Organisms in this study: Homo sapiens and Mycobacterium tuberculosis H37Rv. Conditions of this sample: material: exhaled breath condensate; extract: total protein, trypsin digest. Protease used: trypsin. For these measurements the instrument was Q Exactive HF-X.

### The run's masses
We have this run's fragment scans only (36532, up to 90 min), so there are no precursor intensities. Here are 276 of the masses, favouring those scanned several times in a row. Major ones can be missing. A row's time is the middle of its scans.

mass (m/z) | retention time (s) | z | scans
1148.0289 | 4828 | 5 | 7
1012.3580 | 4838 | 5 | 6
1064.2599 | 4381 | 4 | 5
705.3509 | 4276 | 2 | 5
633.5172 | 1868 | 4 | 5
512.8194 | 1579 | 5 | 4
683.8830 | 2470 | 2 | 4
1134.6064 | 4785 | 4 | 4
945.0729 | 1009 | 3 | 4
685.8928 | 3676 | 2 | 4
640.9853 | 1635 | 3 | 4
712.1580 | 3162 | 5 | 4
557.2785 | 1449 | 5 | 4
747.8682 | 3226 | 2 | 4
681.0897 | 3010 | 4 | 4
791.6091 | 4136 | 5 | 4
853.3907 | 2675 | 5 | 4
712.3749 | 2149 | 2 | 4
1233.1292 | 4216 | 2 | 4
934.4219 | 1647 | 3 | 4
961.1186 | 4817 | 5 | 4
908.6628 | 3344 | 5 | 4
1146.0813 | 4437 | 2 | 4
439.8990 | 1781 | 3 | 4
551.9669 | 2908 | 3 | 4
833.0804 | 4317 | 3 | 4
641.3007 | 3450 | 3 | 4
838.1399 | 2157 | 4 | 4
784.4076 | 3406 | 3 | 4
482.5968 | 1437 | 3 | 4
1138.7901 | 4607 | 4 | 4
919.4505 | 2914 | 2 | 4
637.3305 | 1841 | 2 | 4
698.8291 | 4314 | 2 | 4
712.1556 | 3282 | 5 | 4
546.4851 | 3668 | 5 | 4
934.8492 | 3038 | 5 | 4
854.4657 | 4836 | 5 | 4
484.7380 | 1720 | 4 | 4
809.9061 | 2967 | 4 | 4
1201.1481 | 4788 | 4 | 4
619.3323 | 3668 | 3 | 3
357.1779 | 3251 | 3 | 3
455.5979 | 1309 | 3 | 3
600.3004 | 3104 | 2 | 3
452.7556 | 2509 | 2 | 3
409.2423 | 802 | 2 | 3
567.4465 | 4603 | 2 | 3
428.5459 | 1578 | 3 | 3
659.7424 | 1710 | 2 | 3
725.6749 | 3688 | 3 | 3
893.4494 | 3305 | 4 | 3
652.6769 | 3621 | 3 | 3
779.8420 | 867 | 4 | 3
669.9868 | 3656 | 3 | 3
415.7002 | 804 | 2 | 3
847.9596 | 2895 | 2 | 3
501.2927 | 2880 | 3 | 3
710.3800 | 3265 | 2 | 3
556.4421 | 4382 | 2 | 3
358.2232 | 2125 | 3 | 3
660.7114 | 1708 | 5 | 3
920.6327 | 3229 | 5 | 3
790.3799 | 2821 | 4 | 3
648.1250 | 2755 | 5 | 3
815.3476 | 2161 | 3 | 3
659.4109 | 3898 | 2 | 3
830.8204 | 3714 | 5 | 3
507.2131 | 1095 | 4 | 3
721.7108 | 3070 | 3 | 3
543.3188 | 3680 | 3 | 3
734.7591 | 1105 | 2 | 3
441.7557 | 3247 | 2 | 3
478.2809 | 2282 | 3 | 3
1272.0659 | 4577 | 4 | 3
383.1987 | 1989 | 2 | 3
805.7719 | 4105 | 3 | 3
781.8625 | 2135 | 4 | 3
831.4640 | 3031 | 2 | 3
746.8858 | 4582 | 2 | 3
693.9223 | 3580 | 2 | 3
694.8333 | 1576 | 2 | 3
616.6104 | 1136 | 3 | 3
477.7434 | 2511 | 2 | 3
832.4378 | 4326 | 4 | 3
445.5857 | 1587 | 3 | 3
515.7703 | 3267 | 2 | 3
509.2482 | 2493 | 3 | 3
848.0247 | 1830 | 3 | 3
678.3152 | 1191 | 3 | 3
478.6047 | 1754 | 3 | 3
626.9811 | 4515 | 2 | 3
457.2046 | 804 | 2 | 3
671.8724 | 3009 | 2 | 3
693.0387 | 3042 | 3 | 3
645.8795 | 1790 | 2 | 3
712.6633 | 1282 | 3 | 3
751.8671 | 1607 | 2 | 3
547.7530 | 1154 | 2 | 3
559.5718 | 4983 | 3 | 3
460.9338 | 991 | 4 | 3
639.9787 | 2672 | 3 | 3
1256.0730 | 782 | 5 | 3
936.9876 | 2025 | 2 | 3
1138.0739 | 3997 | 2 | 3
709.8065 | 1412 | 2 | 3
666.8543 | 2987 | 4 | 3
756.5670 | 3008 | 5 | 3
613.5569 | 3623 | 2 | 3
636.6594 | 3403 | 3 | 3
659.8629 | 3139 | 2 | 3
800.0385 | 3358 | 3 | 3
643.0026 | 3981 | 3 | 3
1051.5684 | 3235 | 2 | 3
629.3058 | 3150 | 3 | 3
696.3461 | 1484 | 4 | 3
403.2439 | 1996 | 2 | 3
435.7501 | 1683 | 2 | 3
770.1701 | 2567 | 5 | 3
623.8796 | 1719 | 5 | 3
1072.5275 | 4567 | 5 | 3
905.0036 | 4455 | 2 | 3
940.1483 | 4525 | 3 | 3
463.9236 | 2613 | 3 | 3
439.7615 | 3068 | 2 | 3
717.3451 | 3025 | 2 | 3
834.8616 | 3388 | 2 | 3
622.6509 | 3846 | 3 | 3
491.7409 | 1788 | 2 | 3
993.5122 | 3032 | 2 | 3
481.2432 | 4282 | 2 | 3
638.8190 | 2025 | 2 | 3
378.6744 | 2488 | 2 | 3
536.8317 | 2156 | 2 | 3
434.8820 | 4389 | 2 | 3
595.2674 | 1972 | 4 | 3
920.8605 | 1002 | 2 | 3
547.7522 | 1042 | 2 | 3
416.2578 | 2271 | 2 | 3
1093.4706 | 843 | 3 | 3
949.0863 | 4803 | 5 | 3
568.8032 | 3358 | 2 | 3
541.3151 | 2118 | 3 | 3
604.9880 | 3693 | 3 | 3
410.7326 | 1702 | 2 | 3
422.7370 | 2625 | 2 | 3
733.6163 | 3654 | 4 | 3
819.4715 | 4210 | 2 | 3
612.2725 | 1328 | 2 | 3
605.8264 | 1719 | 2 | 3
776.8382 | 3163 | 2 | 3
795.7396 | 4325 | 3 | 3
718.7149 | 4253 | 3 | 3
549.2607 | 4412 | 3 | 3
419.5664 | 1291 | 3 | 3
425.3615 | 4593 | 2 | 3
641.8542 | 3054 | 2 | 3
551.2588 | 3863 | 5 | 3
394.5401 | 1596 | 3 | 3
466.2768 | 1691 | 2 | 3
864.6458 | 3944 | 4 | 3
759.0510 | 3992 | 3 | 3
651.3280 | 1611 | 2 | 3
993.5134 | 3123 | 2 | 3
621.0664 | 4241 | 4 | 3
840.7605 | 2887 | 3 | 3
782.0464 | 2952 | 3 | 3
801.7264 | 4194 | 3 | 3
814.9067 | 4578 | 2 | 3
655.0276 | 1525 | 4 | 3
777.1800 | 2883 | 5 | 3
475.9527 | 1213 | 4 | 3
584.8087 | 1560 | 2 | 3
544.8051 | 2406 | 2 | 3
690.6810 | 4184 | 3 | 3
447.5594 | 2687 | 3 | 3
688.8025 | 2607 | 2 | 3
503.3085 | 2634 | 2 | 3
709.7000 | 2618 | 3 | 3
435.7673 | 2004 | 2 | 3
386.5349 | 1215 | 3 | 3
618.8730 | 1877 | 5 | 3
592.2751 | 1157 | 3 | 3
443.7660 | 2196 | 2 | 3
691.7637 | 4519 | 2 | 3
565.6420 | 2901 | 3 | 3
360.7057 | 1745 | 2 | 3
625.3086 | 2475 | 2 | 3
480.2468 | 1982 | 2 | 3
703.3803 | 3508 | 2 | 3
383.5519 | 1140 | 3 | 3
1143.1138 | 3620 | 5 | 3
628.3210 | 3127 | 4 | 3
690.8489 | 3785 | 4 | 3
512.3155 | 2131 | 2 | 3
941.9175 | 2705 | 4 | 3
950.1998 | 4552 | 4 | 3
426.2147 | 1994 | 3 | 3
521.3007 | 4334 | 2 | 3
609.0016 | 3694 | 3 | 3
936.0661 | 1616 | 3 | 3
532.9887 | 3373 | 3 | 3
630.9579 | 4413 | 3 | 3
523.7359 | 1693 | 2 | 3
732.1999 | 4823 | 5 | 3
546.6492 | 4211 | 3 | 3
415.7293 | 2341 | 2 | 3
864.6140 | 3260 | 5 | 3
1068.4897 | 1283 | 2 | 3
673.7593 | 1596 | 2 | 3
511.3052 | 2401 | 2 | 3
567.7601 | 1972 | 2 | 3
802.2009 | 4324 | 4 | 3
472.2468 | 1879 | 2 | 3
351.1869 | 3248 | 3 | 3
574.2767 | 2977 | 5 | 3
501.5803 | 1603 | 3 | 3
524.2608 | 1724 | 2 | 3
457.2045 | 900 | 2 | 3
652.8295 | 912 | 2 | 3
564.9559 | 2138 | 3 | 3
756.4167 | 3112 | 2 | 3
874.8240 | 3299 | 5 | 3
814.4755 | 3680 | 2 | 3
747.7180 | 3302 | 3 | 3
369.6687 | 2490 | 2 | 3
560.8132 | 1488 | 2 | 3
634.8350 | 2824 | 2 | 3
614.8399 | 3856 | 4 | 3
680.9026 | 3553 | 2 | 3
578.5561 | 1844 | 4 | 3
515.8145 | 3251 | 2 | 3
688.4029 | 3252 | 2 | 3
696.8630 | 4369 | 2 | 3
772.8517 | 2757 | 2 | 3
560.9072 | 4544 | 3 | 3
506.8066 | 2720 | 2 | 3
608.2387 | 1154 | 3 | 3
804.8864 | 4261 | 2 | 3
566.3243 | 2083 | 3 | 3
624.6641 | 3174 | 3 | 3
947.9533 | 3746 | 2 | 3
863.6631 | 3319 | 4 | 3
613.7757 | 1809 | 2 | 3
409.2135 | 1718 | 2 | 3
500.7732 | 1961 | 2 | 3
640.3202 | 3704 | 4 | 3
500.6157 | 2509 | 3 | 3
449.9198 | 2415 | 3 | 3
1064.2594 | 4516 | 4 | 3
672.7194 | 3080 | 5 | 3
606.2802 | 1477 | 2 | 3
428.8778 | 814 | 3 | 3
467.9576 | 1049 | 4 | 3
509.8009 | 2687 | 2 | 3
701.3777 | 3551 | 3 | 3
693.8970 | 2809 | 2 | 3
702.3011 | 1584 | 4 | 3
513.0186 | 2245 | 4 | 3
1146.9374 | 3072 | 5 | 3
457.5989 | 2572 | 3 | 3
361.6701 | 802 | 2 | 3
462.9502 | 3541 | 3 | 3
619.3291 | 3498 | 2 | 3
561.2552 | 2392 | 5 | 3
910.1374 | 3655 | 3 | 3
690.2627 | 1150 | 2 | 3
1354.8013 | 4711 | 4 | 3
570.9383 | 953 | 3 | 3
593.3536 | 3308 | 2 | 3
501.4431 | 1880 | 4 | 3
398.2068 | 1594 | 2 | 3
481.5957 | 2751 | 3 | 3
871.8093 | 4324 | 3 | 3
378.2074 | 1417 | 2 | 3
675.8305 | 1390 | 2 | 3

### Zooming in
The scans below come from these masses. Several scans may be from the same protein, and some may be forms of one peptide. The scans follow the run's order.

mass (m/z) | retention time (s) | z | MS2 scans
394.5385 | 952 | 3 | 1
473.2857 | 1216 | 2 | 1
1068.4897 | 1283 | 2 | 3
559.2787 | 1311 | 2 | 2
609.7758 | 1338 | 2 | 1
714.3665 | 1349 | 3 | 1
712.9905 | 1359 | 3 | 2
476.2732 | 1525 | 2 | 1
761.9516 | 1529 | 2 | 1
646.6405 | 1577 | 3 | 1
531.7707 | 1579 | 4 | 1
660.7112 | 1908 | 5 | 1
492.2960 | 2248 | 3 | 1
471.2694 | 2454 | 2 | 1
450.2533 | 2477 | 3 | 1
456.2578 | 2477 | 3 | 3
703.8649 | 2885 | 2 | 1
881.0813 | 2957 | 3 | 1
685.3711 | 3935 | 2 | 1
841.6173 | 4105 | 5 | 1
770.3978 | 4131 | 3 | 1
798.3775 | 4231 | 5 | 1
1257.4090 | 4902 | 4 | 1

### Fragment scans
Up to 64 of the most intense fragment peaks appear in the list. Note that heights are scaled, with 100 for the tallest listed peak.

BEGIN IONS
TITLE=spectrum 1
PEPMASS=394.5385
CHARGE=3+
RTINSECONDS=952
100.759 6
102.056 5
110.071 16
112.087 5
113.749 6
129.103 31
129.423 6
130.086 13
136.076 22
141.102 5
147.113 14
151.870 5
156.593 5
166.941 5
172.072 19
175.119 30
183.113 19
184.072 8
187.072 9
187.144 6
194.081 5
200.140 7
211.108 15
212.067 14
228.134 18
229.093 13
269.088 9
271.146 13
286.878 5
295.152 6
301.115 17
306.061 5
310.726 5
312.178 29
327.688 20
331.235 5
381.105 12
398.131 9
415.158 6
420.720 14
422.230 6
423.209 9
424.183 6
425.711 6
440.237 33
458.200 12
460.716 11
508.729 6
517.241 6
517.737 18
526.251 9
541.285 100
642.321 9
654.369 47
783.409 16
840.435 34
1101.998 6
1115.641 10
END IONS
Annotation: 102.056 immonium E, 110.071 immonium H, 112.087 immonium R-NH3, 156.593 y2++, 172.072 int(NG), 175.119 y1+, 187.072 int(GE), 200.140 a2+, 211.108 b2-NH3+, 228.134 b2+, 229.093 int(NN), 271.146 y4++, 295.152 y2-NH3+, 301.115 int(NGE), 312.178 y2+, 327.688 y5++, 415.158 int(NNGE), 420.720 y7++, 423.209 y3-NH3+, 440.237 y3+, 526.251 y9-NH3++, 541.285 y4+, 654.369 y5+, 783.409 y6+, 840.435 y7+
Candidate: LNNGEITQHR, secure, 99%

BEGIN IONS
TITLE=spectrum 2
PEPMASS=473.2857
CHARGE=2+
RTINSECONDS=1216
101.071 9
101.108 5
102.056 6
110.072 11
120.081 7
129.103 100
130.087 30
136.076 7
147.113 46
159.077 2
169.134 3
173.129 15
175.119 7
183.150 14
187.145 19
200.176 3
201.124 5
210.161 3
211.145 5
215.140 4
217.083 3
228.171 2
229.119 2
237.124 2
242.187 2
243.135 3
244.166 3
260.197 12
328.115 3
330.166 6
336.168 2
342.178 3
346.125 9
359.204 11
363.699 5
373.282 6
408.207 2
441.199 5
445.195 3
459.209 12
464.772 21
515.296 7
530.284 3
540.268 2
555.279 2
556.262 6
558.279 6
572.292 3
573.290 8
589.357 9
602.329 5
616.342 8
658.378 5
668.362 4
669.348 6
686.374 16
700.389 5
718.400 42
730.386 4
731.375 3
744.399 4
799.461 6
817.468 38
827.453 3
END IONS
Annotation: 101.108 a1+, 102.056 immonium E, 129.103 y1-H2O+, 130.087 y1-NH3+, 147.113 y1+, 200.176 a2+, 201.124 int(VE-CO), 210.161 b2-H2O+, 211.145 b2-NH3+, 215.140 int(EL-CO), 217.083 int(ES), 228.171 b2+, 229.119 int(VE), 242.187 y2-H2O+, 243.135 int(EL), 260.197 y2+, 328.115 int(ESE-H2O), 330.166 int(SEL), 346.125 int(ESE), 373.282 y3+, 445.195 int(VESE), 459.209 int(ESEL), 464.772 p-NH3++, 555.279 b5-H2O+, 556.262 b5-NH3+, 573.290 b5+, 589.357 y5+, 658.378 a6+, 668.362 b6-H2O+, 669.348 b6-NH3+, 686.374 b6+, 700.389 y6-H2O+, 718.400 y6+, 799.461 b7+, 817.468 y7+
Candidate: KVESELIK, secure, 98%

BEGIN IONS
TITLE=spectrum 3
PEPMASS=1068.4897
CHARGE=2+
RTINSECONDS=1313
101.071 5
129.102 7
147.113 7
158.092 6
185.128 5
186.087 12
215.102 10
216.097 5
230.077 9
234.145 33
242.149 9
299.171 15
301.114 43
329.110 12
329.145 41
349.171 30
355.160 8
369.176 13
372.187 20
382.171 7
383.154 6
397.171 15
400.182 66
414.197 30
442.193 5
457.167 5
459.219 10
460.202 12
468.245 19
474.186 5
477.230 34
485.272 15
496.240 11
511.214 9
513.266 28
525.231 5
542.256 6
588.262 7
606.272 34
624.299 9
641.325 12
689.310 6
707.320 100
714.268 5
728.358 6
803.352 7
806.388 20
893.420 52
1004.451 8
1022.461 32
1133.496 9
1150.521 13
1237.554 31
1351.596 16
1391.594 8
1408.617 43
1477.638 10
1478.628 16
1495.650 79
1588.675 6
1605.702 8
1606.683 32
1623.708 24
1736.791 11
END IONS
Annotation: 101.071 immonium Q, 129.102 y1-H2O+, 147.113 y1+, 158.092 int(NA-CO), 185.128 int(AL), 186.087 int(NA), 215.102 b2+, 216.097 int(QS), 230.077 int(DN), 234.145 y2+, 242.149 int(LQ), 299.171 int(NAL), 301.114 int(DNA), 329.145 b3+, 349.171 y3+, 372.187 a4+, 382.171 b4-H2O+, 383.154 b4-NH3+, 400.182 b4+, 414.197 int(DNAL), 459.219 y4-H2O+, 460.202 y4-NH3+, 474.186 int(TEQD), 477.230 y4+, 485.272 a5+, 496.240 b5-NH3+, 513.266 b5+, 588.262 y5-H2O+, 606.272 y5+, 624.299 b6-NH3+, 641.325 b6+, 689.310 y6-H2O+, 707.320 y6+, 728.358 b7+, 803.352 y15-H2O++, 806.388 y7+, 893.420 y8+, 1004.451 y9-H2O+, 1022.461 y9+, 1133.496 y10-NH3+, 1150.521 y10+, 1237.554 y11+, 1351.596 y12+, 1391.594 y13-NH3+, 1408.617 y13+, 1477.638 y14-H2O+, 1478.628 y14-NH3+, 1495.650 y14+, 1605.702 y15-H2O+, 1606.683 y15-NH3+, 1623.708 y15+, 1736.791 y16+
Candidate: VDNALQSGNSQESVTEQDSK, secure, 99%

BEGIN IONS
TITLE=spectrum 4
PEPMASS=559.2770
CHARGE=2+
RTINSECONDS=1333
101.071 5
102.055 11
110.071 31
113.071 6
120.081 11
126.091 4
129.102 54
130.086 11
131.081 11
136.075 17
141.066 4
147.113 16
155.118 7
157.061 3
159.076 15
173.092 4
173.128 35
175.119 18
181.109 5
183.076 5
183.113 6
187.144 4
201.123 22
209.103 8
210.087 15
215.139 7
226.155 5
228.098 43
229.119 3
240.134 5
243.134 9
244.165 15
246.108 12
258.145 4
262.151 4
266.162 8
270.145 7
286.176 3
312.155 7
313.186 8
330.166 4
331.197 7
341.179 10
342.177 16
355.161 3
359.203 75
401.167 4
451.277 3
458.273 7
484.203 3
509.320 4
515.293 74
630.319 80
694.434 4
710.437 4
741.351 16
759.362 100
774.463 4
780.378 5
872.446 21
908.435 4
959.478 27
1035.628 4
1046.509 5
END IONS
Annotation: 102.055 immonium E, 131.081 a2+, 141.066 b2-H2O+, 159.076 b2+, 173.128 int(SL-CO), 175.119 y1+, 183.113 int(SL-H2O), 201.123 int(SL), 215.139 int(LE-CO), 228.098 b3-H2O+, 243.134 int(LE), 246.108 b3+, 262.151 y2+, 312.155 int(SLE-H2O), 330.166 int(SLE), 341.179 b4-H2O+, 342.177 y3-NH3+, 359.203 y3+, 401.167 int(ES[Formyl]GV), 458.273 y4+, 515.293 y5+, 630.319 y6+, 872.446 y8+, 959.478 y9+, 1046.509 y10+
Candidate: ASSLES[Formyl]GVPSR, probable, 90%

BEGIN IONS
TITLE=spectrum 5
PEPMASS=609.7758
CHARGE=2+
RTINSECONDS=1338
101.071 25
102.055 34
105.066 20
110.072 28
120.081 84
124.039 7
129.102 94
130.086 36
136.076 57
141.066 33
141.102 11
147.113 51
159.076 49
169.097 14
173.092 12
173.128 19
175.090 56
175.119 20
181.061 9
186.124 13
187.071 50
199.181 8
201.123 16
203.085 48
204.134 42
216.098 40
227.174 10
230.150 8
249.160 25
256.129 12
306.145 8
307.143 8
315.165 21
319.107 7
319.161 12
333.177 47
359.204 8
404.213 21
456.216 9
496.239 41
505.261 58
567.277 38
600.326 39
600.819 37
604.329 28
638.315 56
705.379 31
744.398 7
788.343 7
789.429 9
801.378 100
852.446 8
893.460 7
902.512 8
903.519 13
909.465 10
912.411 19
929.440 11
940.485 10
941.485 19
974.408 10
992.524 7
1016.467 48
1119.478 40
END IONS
Annotation: 101.071 immonium Q, 102.055 immonium E, 129.102 y1-H2O+, 130.086 y1-NH3+, 136.076 immonium Y, 147.113 y1+, 175.090 a2+, 203.085 b2+, 306.145 int(YAA), 315.165 y3-H2O+, 319.107 int(CSQ), 333.177 y3+, 456.216 y8-H2O++, 496.239 y4+, 567.277 y5+, 638.315 y6+, 801.378 y7+, 912.411 y8-NH3+, 929.440 y8+, 1016.467 y9+, 1119.478 y10+
Candidate: VCSQYAAYGEK, secure, 98%

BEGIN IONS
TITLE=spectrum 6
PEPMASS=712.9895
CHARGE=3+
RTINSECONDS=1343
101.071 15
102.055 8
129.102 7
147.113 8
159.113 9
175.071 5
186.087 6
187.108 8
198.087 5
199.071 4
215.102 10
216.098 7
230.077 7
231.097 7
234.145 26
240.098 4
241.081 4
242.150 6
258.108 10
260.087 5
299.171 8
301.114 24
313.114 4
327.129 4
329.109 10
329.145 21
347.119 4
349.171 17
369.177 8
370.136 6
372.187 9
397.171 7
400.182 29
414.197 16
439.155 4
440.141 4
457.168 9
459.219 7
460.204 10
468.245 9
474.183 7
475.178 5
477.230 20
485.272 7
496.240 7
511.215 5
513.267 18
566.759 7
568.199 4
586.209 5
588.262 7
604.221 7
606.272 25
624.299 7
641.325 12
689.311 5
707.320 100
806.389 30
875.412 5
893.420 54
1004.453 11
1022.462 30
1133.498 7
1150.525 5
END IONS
Against scan 3, the neutral mass is about 0.98 Da heavier. Recurring here: scan 3's y3+, y4+, y5+, y6+, y7+, y8+, y9+ and y10+.
Annotation: 101.071 immonium Q, 102.055 immonium E, 129.102 y1-H2O+, 147.113 y1+, 186.087 int(NA), 187.108 a2+, 198.087 int(QS-H2O), 215.102 b2+, 216.098 int(QS), 230.077 int(DN), 231.097 int(TE), 234.145 y2+, 240.098 int(QE-H2O), 242.150 int(LQ), 258.108 int(QE), 260.087 int(SGN[Deamidated]), 299.171 int(NAL), 301.114 int(DNA), 329.145 b3+, 347.119 int(SGN[Deamidated]S), 349.171 y3+, 372.187 a4+, 400.182 b4+, 414.197 int(DNAL), 459.219 y4-H2O+, 460.204 y4-NH3+, 474.183 int(TEQD), 477.230 y4+, 485.272 a5+, 496.240 b5-NH3+, 513.267 b5+, 566.759 y10-H2O++, 588.262 y5-H2O+, 606.272 y5+, 624.299 b6-NH3+, 641.325 b6+, 689.311 y6-H2O+, 707.320 y6+, 806.389 y7+, 875.412 y8-H2O+, 893.420 y8+, 1004.453 y9-H2O+, 1022.462 y9+, 1133.498 y10-NH3+, 1150.525 y10+
Candidate: VDNALQSGN[Deamidated]SQESVTEQDSK, probable, 85%

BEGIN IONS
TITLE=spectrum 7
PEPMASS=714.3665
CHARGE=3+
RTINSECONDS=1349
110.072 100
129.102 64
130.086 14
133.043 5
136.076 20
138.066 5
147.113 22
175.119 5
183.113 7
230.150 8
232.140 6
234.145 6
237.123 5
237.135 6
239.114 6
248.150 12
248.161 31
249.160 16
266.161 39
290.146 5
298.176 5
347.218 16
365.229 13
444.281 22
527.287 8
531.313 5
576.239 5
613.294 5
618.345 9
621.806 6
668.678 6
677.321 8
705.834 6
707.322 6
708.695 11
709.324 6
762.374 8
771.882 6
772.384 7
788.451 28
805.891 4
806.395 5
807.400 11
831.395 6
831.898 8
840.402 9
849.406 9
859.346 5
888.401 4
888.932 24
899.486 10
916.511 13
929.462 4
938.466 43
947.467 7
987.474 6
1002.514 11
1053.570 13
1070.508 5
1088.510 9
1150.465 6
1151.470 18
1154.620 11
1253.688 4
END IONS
Annotation: 110.072 immonium H, 129.102 y1-H2O+, 130.086 y1-NH3+, 133.043 immonium C(cam), 136.076 immonium Y, 147.113 y1+, 230.150 y2-H2O+, 239.114 int(TH), 248.150 b2-H2O+, 248.161 y2+, 266.161 b2+, 298.176 int(PVT), 347.218 b3-H2O+, 365.229 b3+, 444.281 y4+, 527.287 y10++, 531.313 y5+, 613.294 b10++, 618.345 y6+, 668.678 y18+++, 677.321 b11++, 705.834 b12++, 708.695 p-NH3+++, 762.374 b13++, 771.882 y14++, 772.384 y14++ isotope, 788.451 y8+, 805.891 b14++, 806.395 b14++ isotope, 807.400 y15++, 840.402 b15-H2O++, 849.406 b15++, 888.401 b7+, 888.932 y16++, 899.486 y9-NH3+, 916.511 y9+, 929.462 y17-H2O++, 938.466 y17++, 947.467 b17++, 987.474 b8+, 1002.514 y18++, 1053.570 y10+, 1070.508 b9-H2O+, 1088.510 b9+, 1154.620 y11+, 1253.688 y12+
Candidate: HKVYAC[Carbamidomethyl]EVTHQGLSSPVTK, secure, 99%

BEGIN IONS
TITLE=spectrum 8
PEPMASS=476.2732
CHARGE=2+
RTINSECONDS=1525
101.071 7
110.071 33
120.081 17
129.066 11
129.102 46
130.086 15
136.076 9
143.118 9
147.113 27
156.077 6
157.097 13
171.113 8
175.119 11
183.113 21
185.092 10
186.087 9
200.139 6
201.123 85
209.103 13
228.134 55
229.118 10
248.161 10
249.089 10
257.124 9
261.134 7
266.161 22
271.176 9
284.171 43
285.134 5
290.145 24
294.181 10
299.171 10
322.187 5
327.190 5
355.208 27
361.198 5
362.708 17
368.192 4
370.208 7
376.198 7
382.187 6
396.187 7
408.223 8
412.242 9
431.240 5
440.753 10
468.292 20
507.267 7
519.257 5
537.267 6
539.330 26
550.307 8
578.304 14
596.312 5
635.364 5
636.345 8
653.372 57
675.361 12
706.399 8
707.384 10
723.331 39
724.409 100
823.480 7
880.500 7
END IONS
Annotation: 101.071 a2+, 110.071 immonium H, 129.066 b2+, 129.102 y1-H2O+, 130.086 y1-NH3+, 143.118 int(VA-CO), 147.113 y1+, 157.097 int(GV), 171.113 int(VA), 186.087 int(AN), 200.139 a3+, 209.103 int(AH), 228.134 b3+, 257.124 int(ANA), 266.161 y2-H2O+, 271.176 a4+, 284.171 y2+, 299.171 b4+, 322.187 int(LAH), 327.190 y6++, 355.208 y3+, 362.708 y7++, 370.208 int(ANAL), 396.187 b5-NH3+, 412.242 y8++, 440.753 y9++, 468.292 y4+, 539.330 y5+, 636.345 y6-NH3+, 653.372 y6+, 707.384 y7-NH3+, 724.409 y7+, 823.480 y8+, 880.500 y9+
Candidate: AGVANALAHK, secure, 99%

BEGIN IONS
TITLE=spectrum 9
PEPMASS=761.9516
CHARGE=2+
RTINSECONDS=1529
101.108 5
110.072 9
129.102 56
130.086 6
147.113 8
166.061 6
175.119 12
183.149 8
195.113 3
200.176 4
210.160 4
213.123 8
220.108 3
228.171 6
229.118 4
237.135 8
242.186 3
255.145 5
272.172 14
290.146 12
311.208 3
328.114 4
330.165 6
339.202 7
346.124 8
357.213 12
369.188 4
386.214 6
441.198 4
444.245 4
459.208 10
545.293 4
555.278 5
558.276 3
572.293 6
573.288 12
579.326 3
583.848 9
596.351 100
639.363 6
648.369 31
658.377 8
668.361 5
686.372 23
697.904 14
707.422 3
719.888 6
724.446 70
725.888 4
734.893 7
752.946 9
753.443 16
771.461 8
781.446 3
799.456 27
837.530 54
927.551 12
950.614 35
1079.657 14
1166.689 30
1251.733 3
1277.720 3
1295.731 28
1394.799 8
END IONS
Relative to scan 2, the neutral mass is about 577.33 Da heavier. Recurring here: scan 2's b2+, b5+, b6+ and b7+. Shifted by that mass: that scan's y1+ to 724.446 (y6+ here), y2+ to 837.530 (y7+ here), y3+ to 950.614 (y8+ here), y5+ to 1166.689 (y10+ here), y6+ to 1295.731 (y11+ here).
Annotation: 101.108 a1+, 175.119 y1+, 200.176 a2+, 210.160 b2-H2O+, 228.171 b2+, 229.118 int(VE), 242.186 int(IK), 255.145 y2-NH3+, 272.172 y2+, 328.114 int(ESE-H2O), 330.165 int(SEL), 339.202 b3-H2O+, 346.124 int(ESE), 357.213 b3+, 369.188 y3-NH3+, 386.214 y3+, 444.245 b4+, 459.208 int(ESEL), 545.293 a5+, 555.278 b5-H2O+, 573.288 b5+, 579.326 y5-NH3+, 583.848 y10++, 596.351 y5+, 639.363 y11-H2O++, 648.369 y11++, 658.377 a6+, 668.361 b6-H2O+, 686.372 b6+, 697.904 y12++, 707.422 y6-NH3+, 724.446 y6+, 752.946 p-H2O++, 753.443 p-NH3++, 771.461 a7+, 781.446 b7-H2O+, 799.456 b7+, 837.530 y7+, 927.551 b8+, 950.614 y8+, 1079.657 y9+, 1166.689 y10+, 1251.733 b11+, 1277.720 y11-H2O+, 1295.731 y11+, 1394.799 y12+
Candidate: KVESELIKPINPR, secure, 99%

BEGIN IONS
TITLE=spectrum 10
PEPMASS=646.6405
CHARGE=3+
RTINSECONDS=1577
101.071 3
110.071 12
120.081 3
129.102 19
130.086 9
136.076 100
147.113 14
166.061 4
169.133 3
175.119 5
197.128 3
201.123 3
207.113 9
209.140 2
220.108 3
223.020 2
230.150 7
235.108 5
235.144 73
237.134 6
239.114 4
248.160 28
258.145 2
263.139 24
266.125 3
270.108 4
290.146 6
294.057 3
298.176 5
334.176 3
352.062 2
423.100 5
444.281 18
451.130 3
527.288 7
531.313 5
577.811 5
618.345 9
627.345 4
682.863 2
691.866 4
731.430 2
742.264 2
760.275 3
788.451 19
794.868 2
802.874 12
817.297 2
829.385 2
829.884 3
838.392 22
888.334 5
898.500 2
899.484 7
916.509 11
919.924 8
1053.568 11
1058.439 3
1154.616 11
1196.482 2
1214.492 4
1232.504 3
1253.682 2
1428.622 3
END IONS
Against scan 7, the neutral mass is about 203.18 Da lighter. Recurring here: that scan's y5+, y6+, y8+, y9+, y10+, y10++, y11+ and y12+.
Annotation: 101.071 immonium Q, 110.071 immonium H, 129.102 y1-H2O+, 130.086 y1-NH3+, 136.076 immonium Y, 147.113 y1+, 169.133 int(PV-CO), 197.128 int(PV), 201.123 int(VT), 207.113 int(YA-CO), 230.150 y2-H2O+, 235.108 int(YA), 235.144 a2+, 239.114 int(TH), 248.160 y2+, 258.145 int(GLS), 263.139 b2+, 266.125 int(HQ), 294.057 int(AC[Cysteinyl]), 298.176 int(PVT), 334.176 b3+, 352.062 int(C[Cysteinyl]E), 423.100 int(AC[Cysteinyl]E), 444.281 y4+, 451.130 int(C[Cysteinyl]EV), 527.288 y10++, 531.313 y5+, 577.811 y11++, 618.345 y6+, 627.345 y12++, 682.863 y13-H2O++, 691.866 y13++, 731.430 y7+, 788.451 y8+, 802.874 y14++, 829.385 y15-H2O++, 829.884 y15-NH3++, 838.392 y15++, 898.500 y9-H2O+, 899.484 y9-NH3+, 916.509 y9+, 919.924 y16++, 1053.568 y10+, 1154.616 y11+, 1253.682 y12+
Candidate: VYAC[Cysteinyl]EVTHQGLSSPVTK, probable, 90%

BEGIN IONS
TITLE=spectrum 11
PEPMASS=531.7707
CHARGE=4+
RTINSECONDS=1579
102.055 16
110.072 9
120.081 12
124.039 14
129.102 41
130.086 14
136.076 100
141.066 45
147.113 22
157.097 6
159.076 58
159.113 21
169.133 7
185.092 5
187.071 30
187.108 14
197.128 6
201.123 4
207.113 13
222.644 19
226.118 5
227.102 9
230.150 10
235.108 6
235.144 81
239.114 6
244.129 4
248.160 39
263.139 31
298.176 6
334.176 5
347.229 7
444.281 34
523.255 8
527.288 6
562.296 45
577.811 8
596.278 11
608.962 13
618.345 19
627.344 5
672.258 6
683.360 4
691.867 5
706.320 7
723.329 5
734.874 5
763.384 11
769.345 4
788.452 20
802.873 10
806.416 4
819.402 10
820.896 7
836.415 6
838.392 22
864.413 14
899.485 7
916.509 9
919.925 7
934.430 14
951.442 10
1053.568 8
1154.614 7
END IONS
Annotation: none made
Candidate: no confident match

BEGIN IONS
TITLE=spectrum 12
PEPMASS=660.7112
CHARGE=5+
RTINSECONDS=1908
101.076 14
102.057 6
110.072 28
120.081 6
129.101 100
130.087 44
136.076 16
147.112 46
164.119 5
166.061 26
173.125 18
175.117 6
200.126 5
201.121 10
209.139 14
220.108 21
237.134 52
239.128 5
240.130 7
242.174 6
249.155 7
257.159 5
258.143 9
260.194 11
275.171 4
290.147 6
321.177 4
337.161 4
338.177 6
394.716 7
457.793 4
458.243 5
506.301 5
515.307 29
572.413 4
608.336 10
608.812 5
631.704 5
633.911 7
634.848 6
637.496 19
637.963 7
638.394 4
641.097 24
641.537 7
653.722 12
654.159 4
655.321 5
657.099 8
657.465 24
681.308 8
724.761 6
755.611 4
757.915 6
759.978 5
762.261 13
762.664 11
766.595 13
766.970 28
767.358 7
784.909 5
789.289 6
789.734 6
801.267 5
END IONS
Annotation: none made
Candidate: unidentified

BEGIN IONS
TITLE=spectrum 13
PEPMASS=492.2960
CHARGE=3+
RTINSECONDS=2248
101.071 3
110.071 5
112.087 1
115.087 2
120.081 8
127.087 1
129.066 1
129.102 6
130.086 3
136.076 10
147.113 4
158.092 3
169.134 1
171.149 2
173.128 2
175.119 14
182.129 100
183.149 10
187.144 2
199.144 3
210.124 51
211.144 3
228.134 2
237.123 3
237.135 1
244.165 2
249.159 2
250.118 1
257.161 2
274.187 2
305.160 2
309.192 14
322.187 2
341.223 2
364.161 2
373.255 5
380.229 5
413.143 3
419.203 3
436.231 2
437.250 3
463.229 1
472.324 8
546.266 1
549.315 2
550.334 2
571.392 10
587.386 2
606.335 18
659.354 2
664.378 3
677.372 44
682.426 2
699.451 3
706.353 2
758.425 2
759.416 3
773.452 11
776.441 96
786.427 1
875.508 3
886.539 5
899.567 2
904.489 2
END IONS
Annotation: 101.071 immonium Q, 110.071 immonium H, 112.087 immonium R-NH3, 158.092 y1-NH3+, 171.149 int(VV-CO), 175.119 y1+, 183.149 a2+, 199.144 int(VV), 211.144 b2+, 228.134 int(VQ), 237.135 int(HV), 257.161 y2-NH3+, 274.187 y2+, 364.161 int(PEH), 373.255 y3+, 437.250 int(HVTV), 463.229 int(PEHV), 472.324 y4+, 571.392 y5+, 659.354 b6-H2O+, 682.426 y6-NH3+, 699.451 y6+, 758.425 b7-H2O+, 899.567 y8+, 904.489 b8+
Candidate: LPEHVTVQVVVVR, secure, 99%

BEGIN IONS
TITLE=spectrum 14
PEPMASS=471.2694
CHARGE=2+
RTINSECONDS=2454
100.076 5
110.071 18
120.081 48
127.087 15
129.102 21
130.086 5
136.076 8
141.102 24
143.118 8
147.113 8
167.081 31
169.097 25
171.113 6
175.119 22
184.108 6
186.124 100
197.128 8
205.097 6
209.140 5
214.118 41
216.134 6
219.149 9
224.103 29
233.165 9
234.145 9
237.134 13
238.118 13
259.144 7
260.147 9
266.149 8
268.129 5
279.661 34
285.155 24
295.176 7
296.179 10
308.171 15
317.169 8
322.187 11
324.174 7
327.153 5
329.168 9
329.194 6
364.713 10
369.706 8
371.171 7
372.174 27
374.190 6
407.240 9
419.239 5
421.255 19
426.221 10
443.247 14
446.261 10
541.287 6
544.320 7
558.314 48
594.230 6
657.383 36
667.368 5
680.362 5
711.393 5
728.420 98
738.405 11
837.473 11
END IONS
Annotation: 110.071 immonium H, 120.081 immonium F, 143.118 int(VA-CO), 171.113 int(VA), 175.119 y1+, 186.124 a2+, 209.140 int(VH-CO), 214.118 b2+, 237.134 int(VH), 268.129 b3-NH3+, 279.661 y4++, 285.155 b3+, 308.171 int(AVH), 322.187 y2+, 329.194 y5++, 364.713 y6++, 407.240 int(VAVH), 421.255 y3+, 541.287 y4-NH3+, 558.314 y4+, 657.383 y5+, 711.393 y6-NH3+, 728.420 y6+
Candidate: NVAVHVFR, secure, 99%

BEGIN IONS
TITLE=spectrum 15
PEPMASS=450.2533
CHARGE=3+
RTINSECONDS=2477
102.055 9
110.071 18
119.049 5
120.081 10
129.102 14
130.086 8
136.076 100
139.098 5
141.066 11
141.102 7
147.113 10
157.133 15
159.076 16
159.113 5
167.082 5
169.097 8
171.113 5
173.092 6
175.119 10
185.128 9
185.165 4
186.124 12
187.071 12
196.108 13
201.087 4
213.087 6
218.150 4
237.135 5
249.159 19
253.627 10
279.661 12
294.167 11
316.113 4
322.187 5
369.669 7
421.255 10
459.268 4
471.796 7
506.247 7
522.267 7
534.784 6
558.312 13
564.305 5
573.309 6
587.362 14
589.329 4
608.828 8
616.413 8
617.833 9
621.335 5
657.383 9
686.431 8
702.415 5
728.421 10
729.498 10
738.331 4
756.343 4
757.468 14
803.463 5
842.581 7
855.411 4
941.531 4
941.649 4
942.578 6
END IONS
Compared with scan 14, the neutral mass is about 407.21 Da heavier. The peaks in common include scan 14's y1+, y2+, y3+, y4+, y4++, y5+ and y6+. Shifted by that mass: that scan's b2+ to 621.335 (b7+ here).
Annotation: 110.071 immonium H, 120.081 immonium F, 175.119 y1+, 196.108 a3+, 279.661 y4++, 322.187 y2+, 421.255 y3+, 522.267 b6+, 558.312 y4+, 621.335 b7+, 657.383 y5+, 728.421 y6+, 941.531 y8+
Candidate: GS[Dehydrated]PAINVAVHVFR, probable, 85%

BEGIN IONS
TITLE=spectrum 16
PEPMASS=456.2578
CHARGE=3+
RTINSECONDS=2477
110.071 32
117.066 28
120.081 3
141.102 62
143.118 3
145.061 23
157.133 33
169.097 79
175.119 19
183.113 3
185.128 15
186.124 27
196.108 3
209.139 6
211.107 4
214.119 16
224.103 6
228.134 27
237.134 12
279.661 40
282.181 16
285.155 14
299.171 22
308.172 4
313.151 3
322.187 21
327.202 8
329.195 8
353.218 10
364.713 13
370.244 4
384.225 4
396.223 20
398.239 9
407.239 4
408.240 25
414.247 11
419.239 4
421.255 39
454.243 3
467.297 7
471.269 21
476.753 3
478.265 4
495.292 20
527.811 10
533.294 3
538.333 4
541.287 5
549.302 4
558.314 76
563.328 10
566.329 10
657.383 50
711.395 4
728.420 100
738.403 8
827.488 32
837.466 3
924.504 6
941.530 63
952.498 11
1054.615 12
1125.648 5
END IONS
Relative to scan 15, the neutral mass is about 18.01 Da heavier. The peaks in common include scan 15's y1+, y2+, y3+, y4+, y4++, y5+, y6+ and y8+.
Annotation: 110.071 immonium H, 117.066 a2+, 120.081 immonium F, 141.102 int(PA-CO), 145.061 b2+, 157.133 int(AI-CO), 169.097 int(PA), 175.119 y1+, 185.128 int(AI), 209.139 int(VH-CO), 214.119 a3+, 224.103 b3-H2O+, 228.134 int(IN), 237.134 int(VH), 279.661 y4++, 282.181 int(PAI), 285.155 a4+, 299.171 int(AIN), 308.172 int(AVH), 313.151 b4+, 322.187 y2+, 327.202 int(INV), 329.195 y5++, 364.713 y6++, 384.225 int(NVAV), 396.223 int(PAIN), 398.239 int(AINV), 407.239 int(VAVH), 408.240 y11+++, 414.247 y7++, 421.255 y3+, 471.269 y8++, 495.292 int(PAINV), 527.811 y9++, 541.287 y4-NH3+, 558.314 y4+, 563.328 y10++, 566.329 int(PAINVA), 657.383 y5+, 711.395 y6-NH3+, 728.420 y6+, 827.488 y7+, 924.504 y8-NH3+, 941.530 y8+, 1054.615 y9+, 1125.648 y10+
Candidate: GSPAINVAVHVFR, secure, 99%

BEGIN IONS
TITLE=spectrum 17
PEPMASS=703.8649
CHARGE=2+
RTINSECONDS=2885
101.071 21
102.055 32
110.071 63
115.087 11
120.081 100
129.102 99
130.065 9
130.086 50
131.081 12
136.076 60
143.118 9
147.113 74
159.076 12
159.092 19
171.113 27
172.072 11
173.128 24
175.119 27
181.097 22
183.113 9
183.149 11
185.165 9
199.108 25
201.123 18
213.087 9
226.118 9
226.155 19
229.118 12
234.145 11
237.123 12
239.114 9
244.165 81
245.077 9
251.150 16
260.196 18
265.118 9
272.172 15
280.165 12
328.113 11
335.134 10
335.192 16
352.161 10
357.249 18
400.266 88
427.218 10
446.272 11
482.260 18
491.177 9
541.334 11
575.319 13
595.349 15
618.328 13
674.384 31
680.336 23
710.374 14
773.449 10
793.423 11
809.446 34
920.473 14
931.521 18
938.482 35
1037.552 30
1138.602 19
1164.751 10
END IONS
Annotation: 102.055 immonium E, 120.081 immonium F, 129.102 y1-H2O+, 130.086 y1-NH3+, 147.113 y1+, 172.072 b2+, 234.145 y2+, 335.192 y3+, 352.161 b4-H2O+, 427.218 int(PTVE), 482.260 y4+, 595.349 y5+, 618.328 y11++, 710.374 y6+, 809.446 y7+, 920.473 y8-H2O+, 938.482 y8+, 1037.552 y9+, 1138.602 y10+
Candidate: GNPTVEVDLFTSK, secure, 99%

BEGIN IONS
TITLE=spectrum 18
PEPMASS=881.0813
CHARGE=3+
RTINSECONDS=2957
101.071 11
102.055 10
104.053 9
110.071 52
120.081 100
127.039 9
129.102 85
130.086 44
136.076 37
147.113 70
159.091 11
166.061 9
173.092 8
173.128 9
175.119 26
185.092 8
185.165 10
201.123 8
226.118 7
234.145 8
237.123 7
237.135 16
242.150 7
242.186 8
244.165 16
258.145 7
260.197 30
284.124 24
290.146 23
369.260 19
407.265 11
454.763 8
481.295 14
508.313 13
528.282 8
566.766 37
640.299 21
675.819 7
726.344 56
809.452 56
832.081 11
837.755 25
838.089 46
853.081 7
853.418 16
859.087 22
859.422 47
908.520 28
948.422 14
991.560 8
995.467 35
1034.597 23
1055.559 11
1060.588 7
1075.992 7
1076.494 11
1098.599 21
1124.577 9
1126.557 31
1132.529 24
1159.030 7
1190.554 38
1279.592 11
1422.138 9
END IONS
Annotation: none made
Candidate: unknown

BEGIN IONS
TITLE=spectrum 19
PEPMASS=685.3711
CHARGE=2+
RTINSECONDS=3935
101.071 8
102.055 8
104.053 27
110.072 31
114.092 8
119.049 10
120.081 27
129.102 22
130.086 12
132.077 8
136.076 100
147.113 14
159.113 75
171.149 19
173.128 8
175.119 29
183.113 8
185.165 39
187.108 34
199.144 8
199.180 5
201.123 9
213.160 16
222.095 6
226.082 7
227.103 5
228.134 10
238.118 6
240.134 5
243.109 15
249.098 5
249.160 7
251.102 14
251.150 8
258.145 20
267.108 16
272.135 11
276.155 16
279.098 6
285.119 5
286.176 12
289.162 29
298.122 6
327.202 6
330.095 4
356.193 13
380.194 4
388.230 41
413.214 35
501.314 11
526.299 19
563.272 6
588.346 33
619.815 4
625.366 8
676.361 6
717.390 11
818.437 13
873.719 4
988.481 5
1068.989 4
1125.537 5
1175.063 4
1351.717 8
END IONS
Annotation: none made
Candidate: unidentified

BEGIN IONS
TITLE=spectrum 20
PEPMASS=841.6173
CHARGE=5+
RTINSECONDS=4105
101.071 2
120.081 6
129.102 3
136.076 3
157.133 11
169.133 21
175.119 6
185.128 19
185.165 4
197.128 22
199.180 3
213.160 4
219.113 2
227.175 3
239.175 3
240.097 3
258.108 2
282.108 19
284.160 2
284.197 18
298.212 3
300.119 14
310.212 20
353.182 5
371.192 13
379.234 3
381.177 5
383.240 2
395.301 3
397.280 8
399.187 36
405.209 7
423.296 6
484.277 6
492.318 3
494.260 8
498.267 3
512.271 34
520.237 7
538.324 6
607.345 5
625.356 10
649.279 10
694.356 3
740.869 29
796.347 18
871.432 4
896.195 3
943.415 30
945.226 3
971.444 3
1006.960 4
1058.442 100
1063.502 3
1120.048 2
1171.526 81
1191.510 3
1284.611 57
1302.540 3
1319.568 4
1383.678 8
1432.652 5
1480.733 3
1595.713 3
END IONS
Annotation: none made
Candidate: unassigned

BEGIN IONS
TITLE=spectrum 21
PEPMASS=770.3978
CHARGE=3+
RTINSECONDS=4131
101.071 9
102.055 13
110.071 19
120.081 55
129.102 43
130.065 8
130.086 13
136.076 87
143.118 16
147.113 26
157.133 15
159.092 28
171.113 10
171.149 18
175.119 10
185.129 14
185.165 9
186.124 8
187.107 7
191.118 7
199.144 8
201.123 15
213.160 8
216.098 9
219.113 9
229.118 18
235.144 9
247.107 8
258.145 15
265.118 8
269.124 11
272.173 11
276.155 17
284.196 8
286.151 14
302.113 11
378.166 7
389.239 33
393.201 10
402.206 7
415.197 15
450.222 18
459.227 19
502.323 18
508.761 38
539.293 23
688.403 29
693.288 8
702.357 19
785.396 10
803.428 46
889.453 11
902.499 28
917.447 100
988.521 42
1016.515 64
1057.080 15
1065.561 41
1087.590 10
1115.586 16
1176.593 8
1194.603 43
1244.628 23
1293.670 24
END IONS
Annotation: 102.055 a1+, 129.102 y1-H2O+, 130.086 y1-NH3+, 136.076 immonium Y, 147.113 y1+, 159.092 immonium W, 171.149 int(VV-CO), 199.144 int(VV), 201.123 int(VE-CO), 216.098 int(TN), 229.118 int(VE), 247.107 int(YT-H2O), 258.145 y2-H2O+, 265.118 int(YT), 269.124 b2-NH3+, 276.155 y2+, 286.151 b2+, 302.113 int(DW), 378.166 int(YVD), 389.239 y3+, 393.201 b7-H2O++, 402.206 b7++, 415.197 int(DWI), 450.222 b8-H2O++, 459.227 b8++, 502.323 y4+, 508.761 b9++, 539.293 b5+, 688.403 y5+, 702.357 b6+, 785.396 b7-H2O+, 803.428 y6+, 889.453 a8+, 902.499 y7+, 917.447 b8+, 988.521 a9+, 1016.515 b9+, 1065.561 y8+, 1087.590 a10+, 1115.586 b10+, 1176.593 y9-H2O+, 1194.603 y9+, 1244.628 b11+, 1293.670 y10+
Candidate: ERPGVYTNVVEYVDWILEK, secure, 99%

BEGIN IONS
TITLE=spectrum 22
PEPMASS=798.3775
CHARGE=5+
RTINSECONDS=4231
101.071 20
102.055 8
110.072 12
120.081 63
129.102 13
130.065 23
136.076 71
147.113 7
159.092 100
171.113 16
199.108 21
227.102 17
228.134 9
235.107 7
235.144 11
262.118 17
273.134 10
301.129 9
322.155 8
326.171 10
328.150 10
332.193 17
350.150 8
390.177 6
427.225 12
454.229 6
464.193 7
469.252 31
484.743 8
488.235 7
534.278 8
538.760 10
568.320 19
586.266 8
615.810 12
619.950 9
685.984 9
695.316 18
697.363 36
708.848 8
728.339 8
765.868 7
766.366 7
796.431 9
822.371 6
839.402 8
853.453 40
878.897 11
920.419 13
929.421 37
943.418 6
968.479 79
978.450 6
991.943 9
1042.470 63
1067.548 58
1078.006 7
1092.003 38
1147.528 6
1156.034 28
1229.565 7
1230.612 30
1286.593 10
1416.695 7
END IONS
Annotation: none made
Candidate: no confident match

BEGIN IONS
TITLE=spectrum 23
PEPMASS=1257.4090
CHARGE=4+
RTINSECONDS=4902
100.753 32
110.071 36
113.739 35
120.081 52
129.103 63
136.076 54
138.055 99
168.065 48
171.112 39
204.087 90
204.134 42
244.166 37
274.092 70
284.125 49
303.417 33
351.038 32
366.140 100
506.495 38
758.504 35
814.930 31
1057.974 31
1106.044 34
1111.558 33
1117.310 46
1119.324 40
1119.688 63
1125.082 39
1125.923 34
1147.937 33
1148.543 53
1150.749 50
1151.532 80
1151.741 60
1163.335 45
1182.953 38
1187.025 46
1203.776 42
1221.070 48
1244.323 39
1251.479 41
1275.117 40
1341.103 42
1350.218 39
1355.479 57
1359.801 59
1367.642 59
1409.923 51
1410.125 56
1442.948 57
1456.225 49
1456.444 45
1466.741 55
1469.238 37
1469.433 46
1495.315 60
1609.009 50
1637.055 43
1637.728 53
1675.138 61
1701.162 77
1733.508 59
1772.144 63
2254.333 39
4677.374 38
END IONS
Annotation: none made
Candidate: no confident match

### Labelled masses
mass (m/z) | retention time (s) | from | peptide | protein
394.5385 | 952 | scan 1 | LNNGEITQHR | C4BPA
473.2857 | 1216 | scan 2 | KVESELIK | PROS1 (or a close relative)
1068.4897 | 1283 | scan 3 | VDNALQSGNSQESVTEQDSK | Immunoglobulin kappa light chain (P0DOX7) (or a close relative)
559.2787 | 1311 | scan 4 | ASSLES[Formyl]GVPSR | Immunoglobulin kappa light chain (P0DOX7) (or a close relative)
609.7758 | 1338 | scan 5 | VCSQYAAYGEK | GC
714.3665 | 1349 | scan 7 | HKVYAC[Carbamidomethyl]EVTHQGLSSPVTK | Immunoglobulin kappa light chain (P0DOX7) (or a close relative)
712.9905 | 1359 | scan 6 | VDNALQSGN[Deamidated]SQESVTEQDSK | Immunoglobulin kappa light chain (P0DOX7) (or a close relative)
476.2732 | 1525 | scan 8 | AGVANALAHK | HBB (or a close relative)
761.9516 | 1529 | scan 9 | KVESELIKPINPR | PROS1
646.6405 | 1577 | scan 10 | VYAC[Cysteinyl]EVTHQGLSSPVTK | Immunoglobulin kappa light chain (P0DOX7) (or a close relative)
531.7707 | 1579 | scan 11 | not assigned | -
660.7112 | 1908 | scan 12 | not assigned | -
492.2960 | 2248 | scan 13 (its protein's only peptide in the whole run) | LPEHVTVQVVVVR | PARVB (rests on one peptide)
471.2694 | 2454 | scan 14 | NVAVHVFR | TTR
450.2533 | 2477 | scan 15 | GS[Dehydrated]PAINVAVHVFR | TTR
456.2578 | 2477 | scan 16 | GSPAINVAVHVFR | TTR
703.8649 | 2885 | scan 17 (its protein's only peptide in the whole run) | GNPTVEVDLFTSK | ENO1 (rests on one peptide)
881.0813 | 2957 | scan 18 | not assigned | -
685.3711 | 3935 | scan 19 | not assigned | -
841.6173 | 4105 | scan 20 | not assigned | -
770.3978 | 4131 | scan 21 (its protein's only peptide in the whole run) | ERPGVYTNVVEYVDWILEK | F11 (rests on one peptide)
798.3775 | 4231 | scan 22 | not assigned | -
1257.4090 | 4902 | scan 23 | not assigned | -

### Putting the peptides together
- Scans 2 and 9: 2 peptides of Vitamin K-dependent protein S (PROS1, P07225). These scans cover residues 433-445 of its 676 residues. 1 of the peptides could also come from a close relative.
- Scans 3, 4, 6, 7 and 10: 4 peptides of Immunoglobulin kappa light chain (P0DOX7). These scans cover residues 51-61, 150-169 and 189-207 of its 214 residues. Each could also come from a close relative.
- Scans 14, 15 and 16: 2 peptides of Transthyretin (TTR, P02766). These scans cover residues 42-54 of its 147 residues.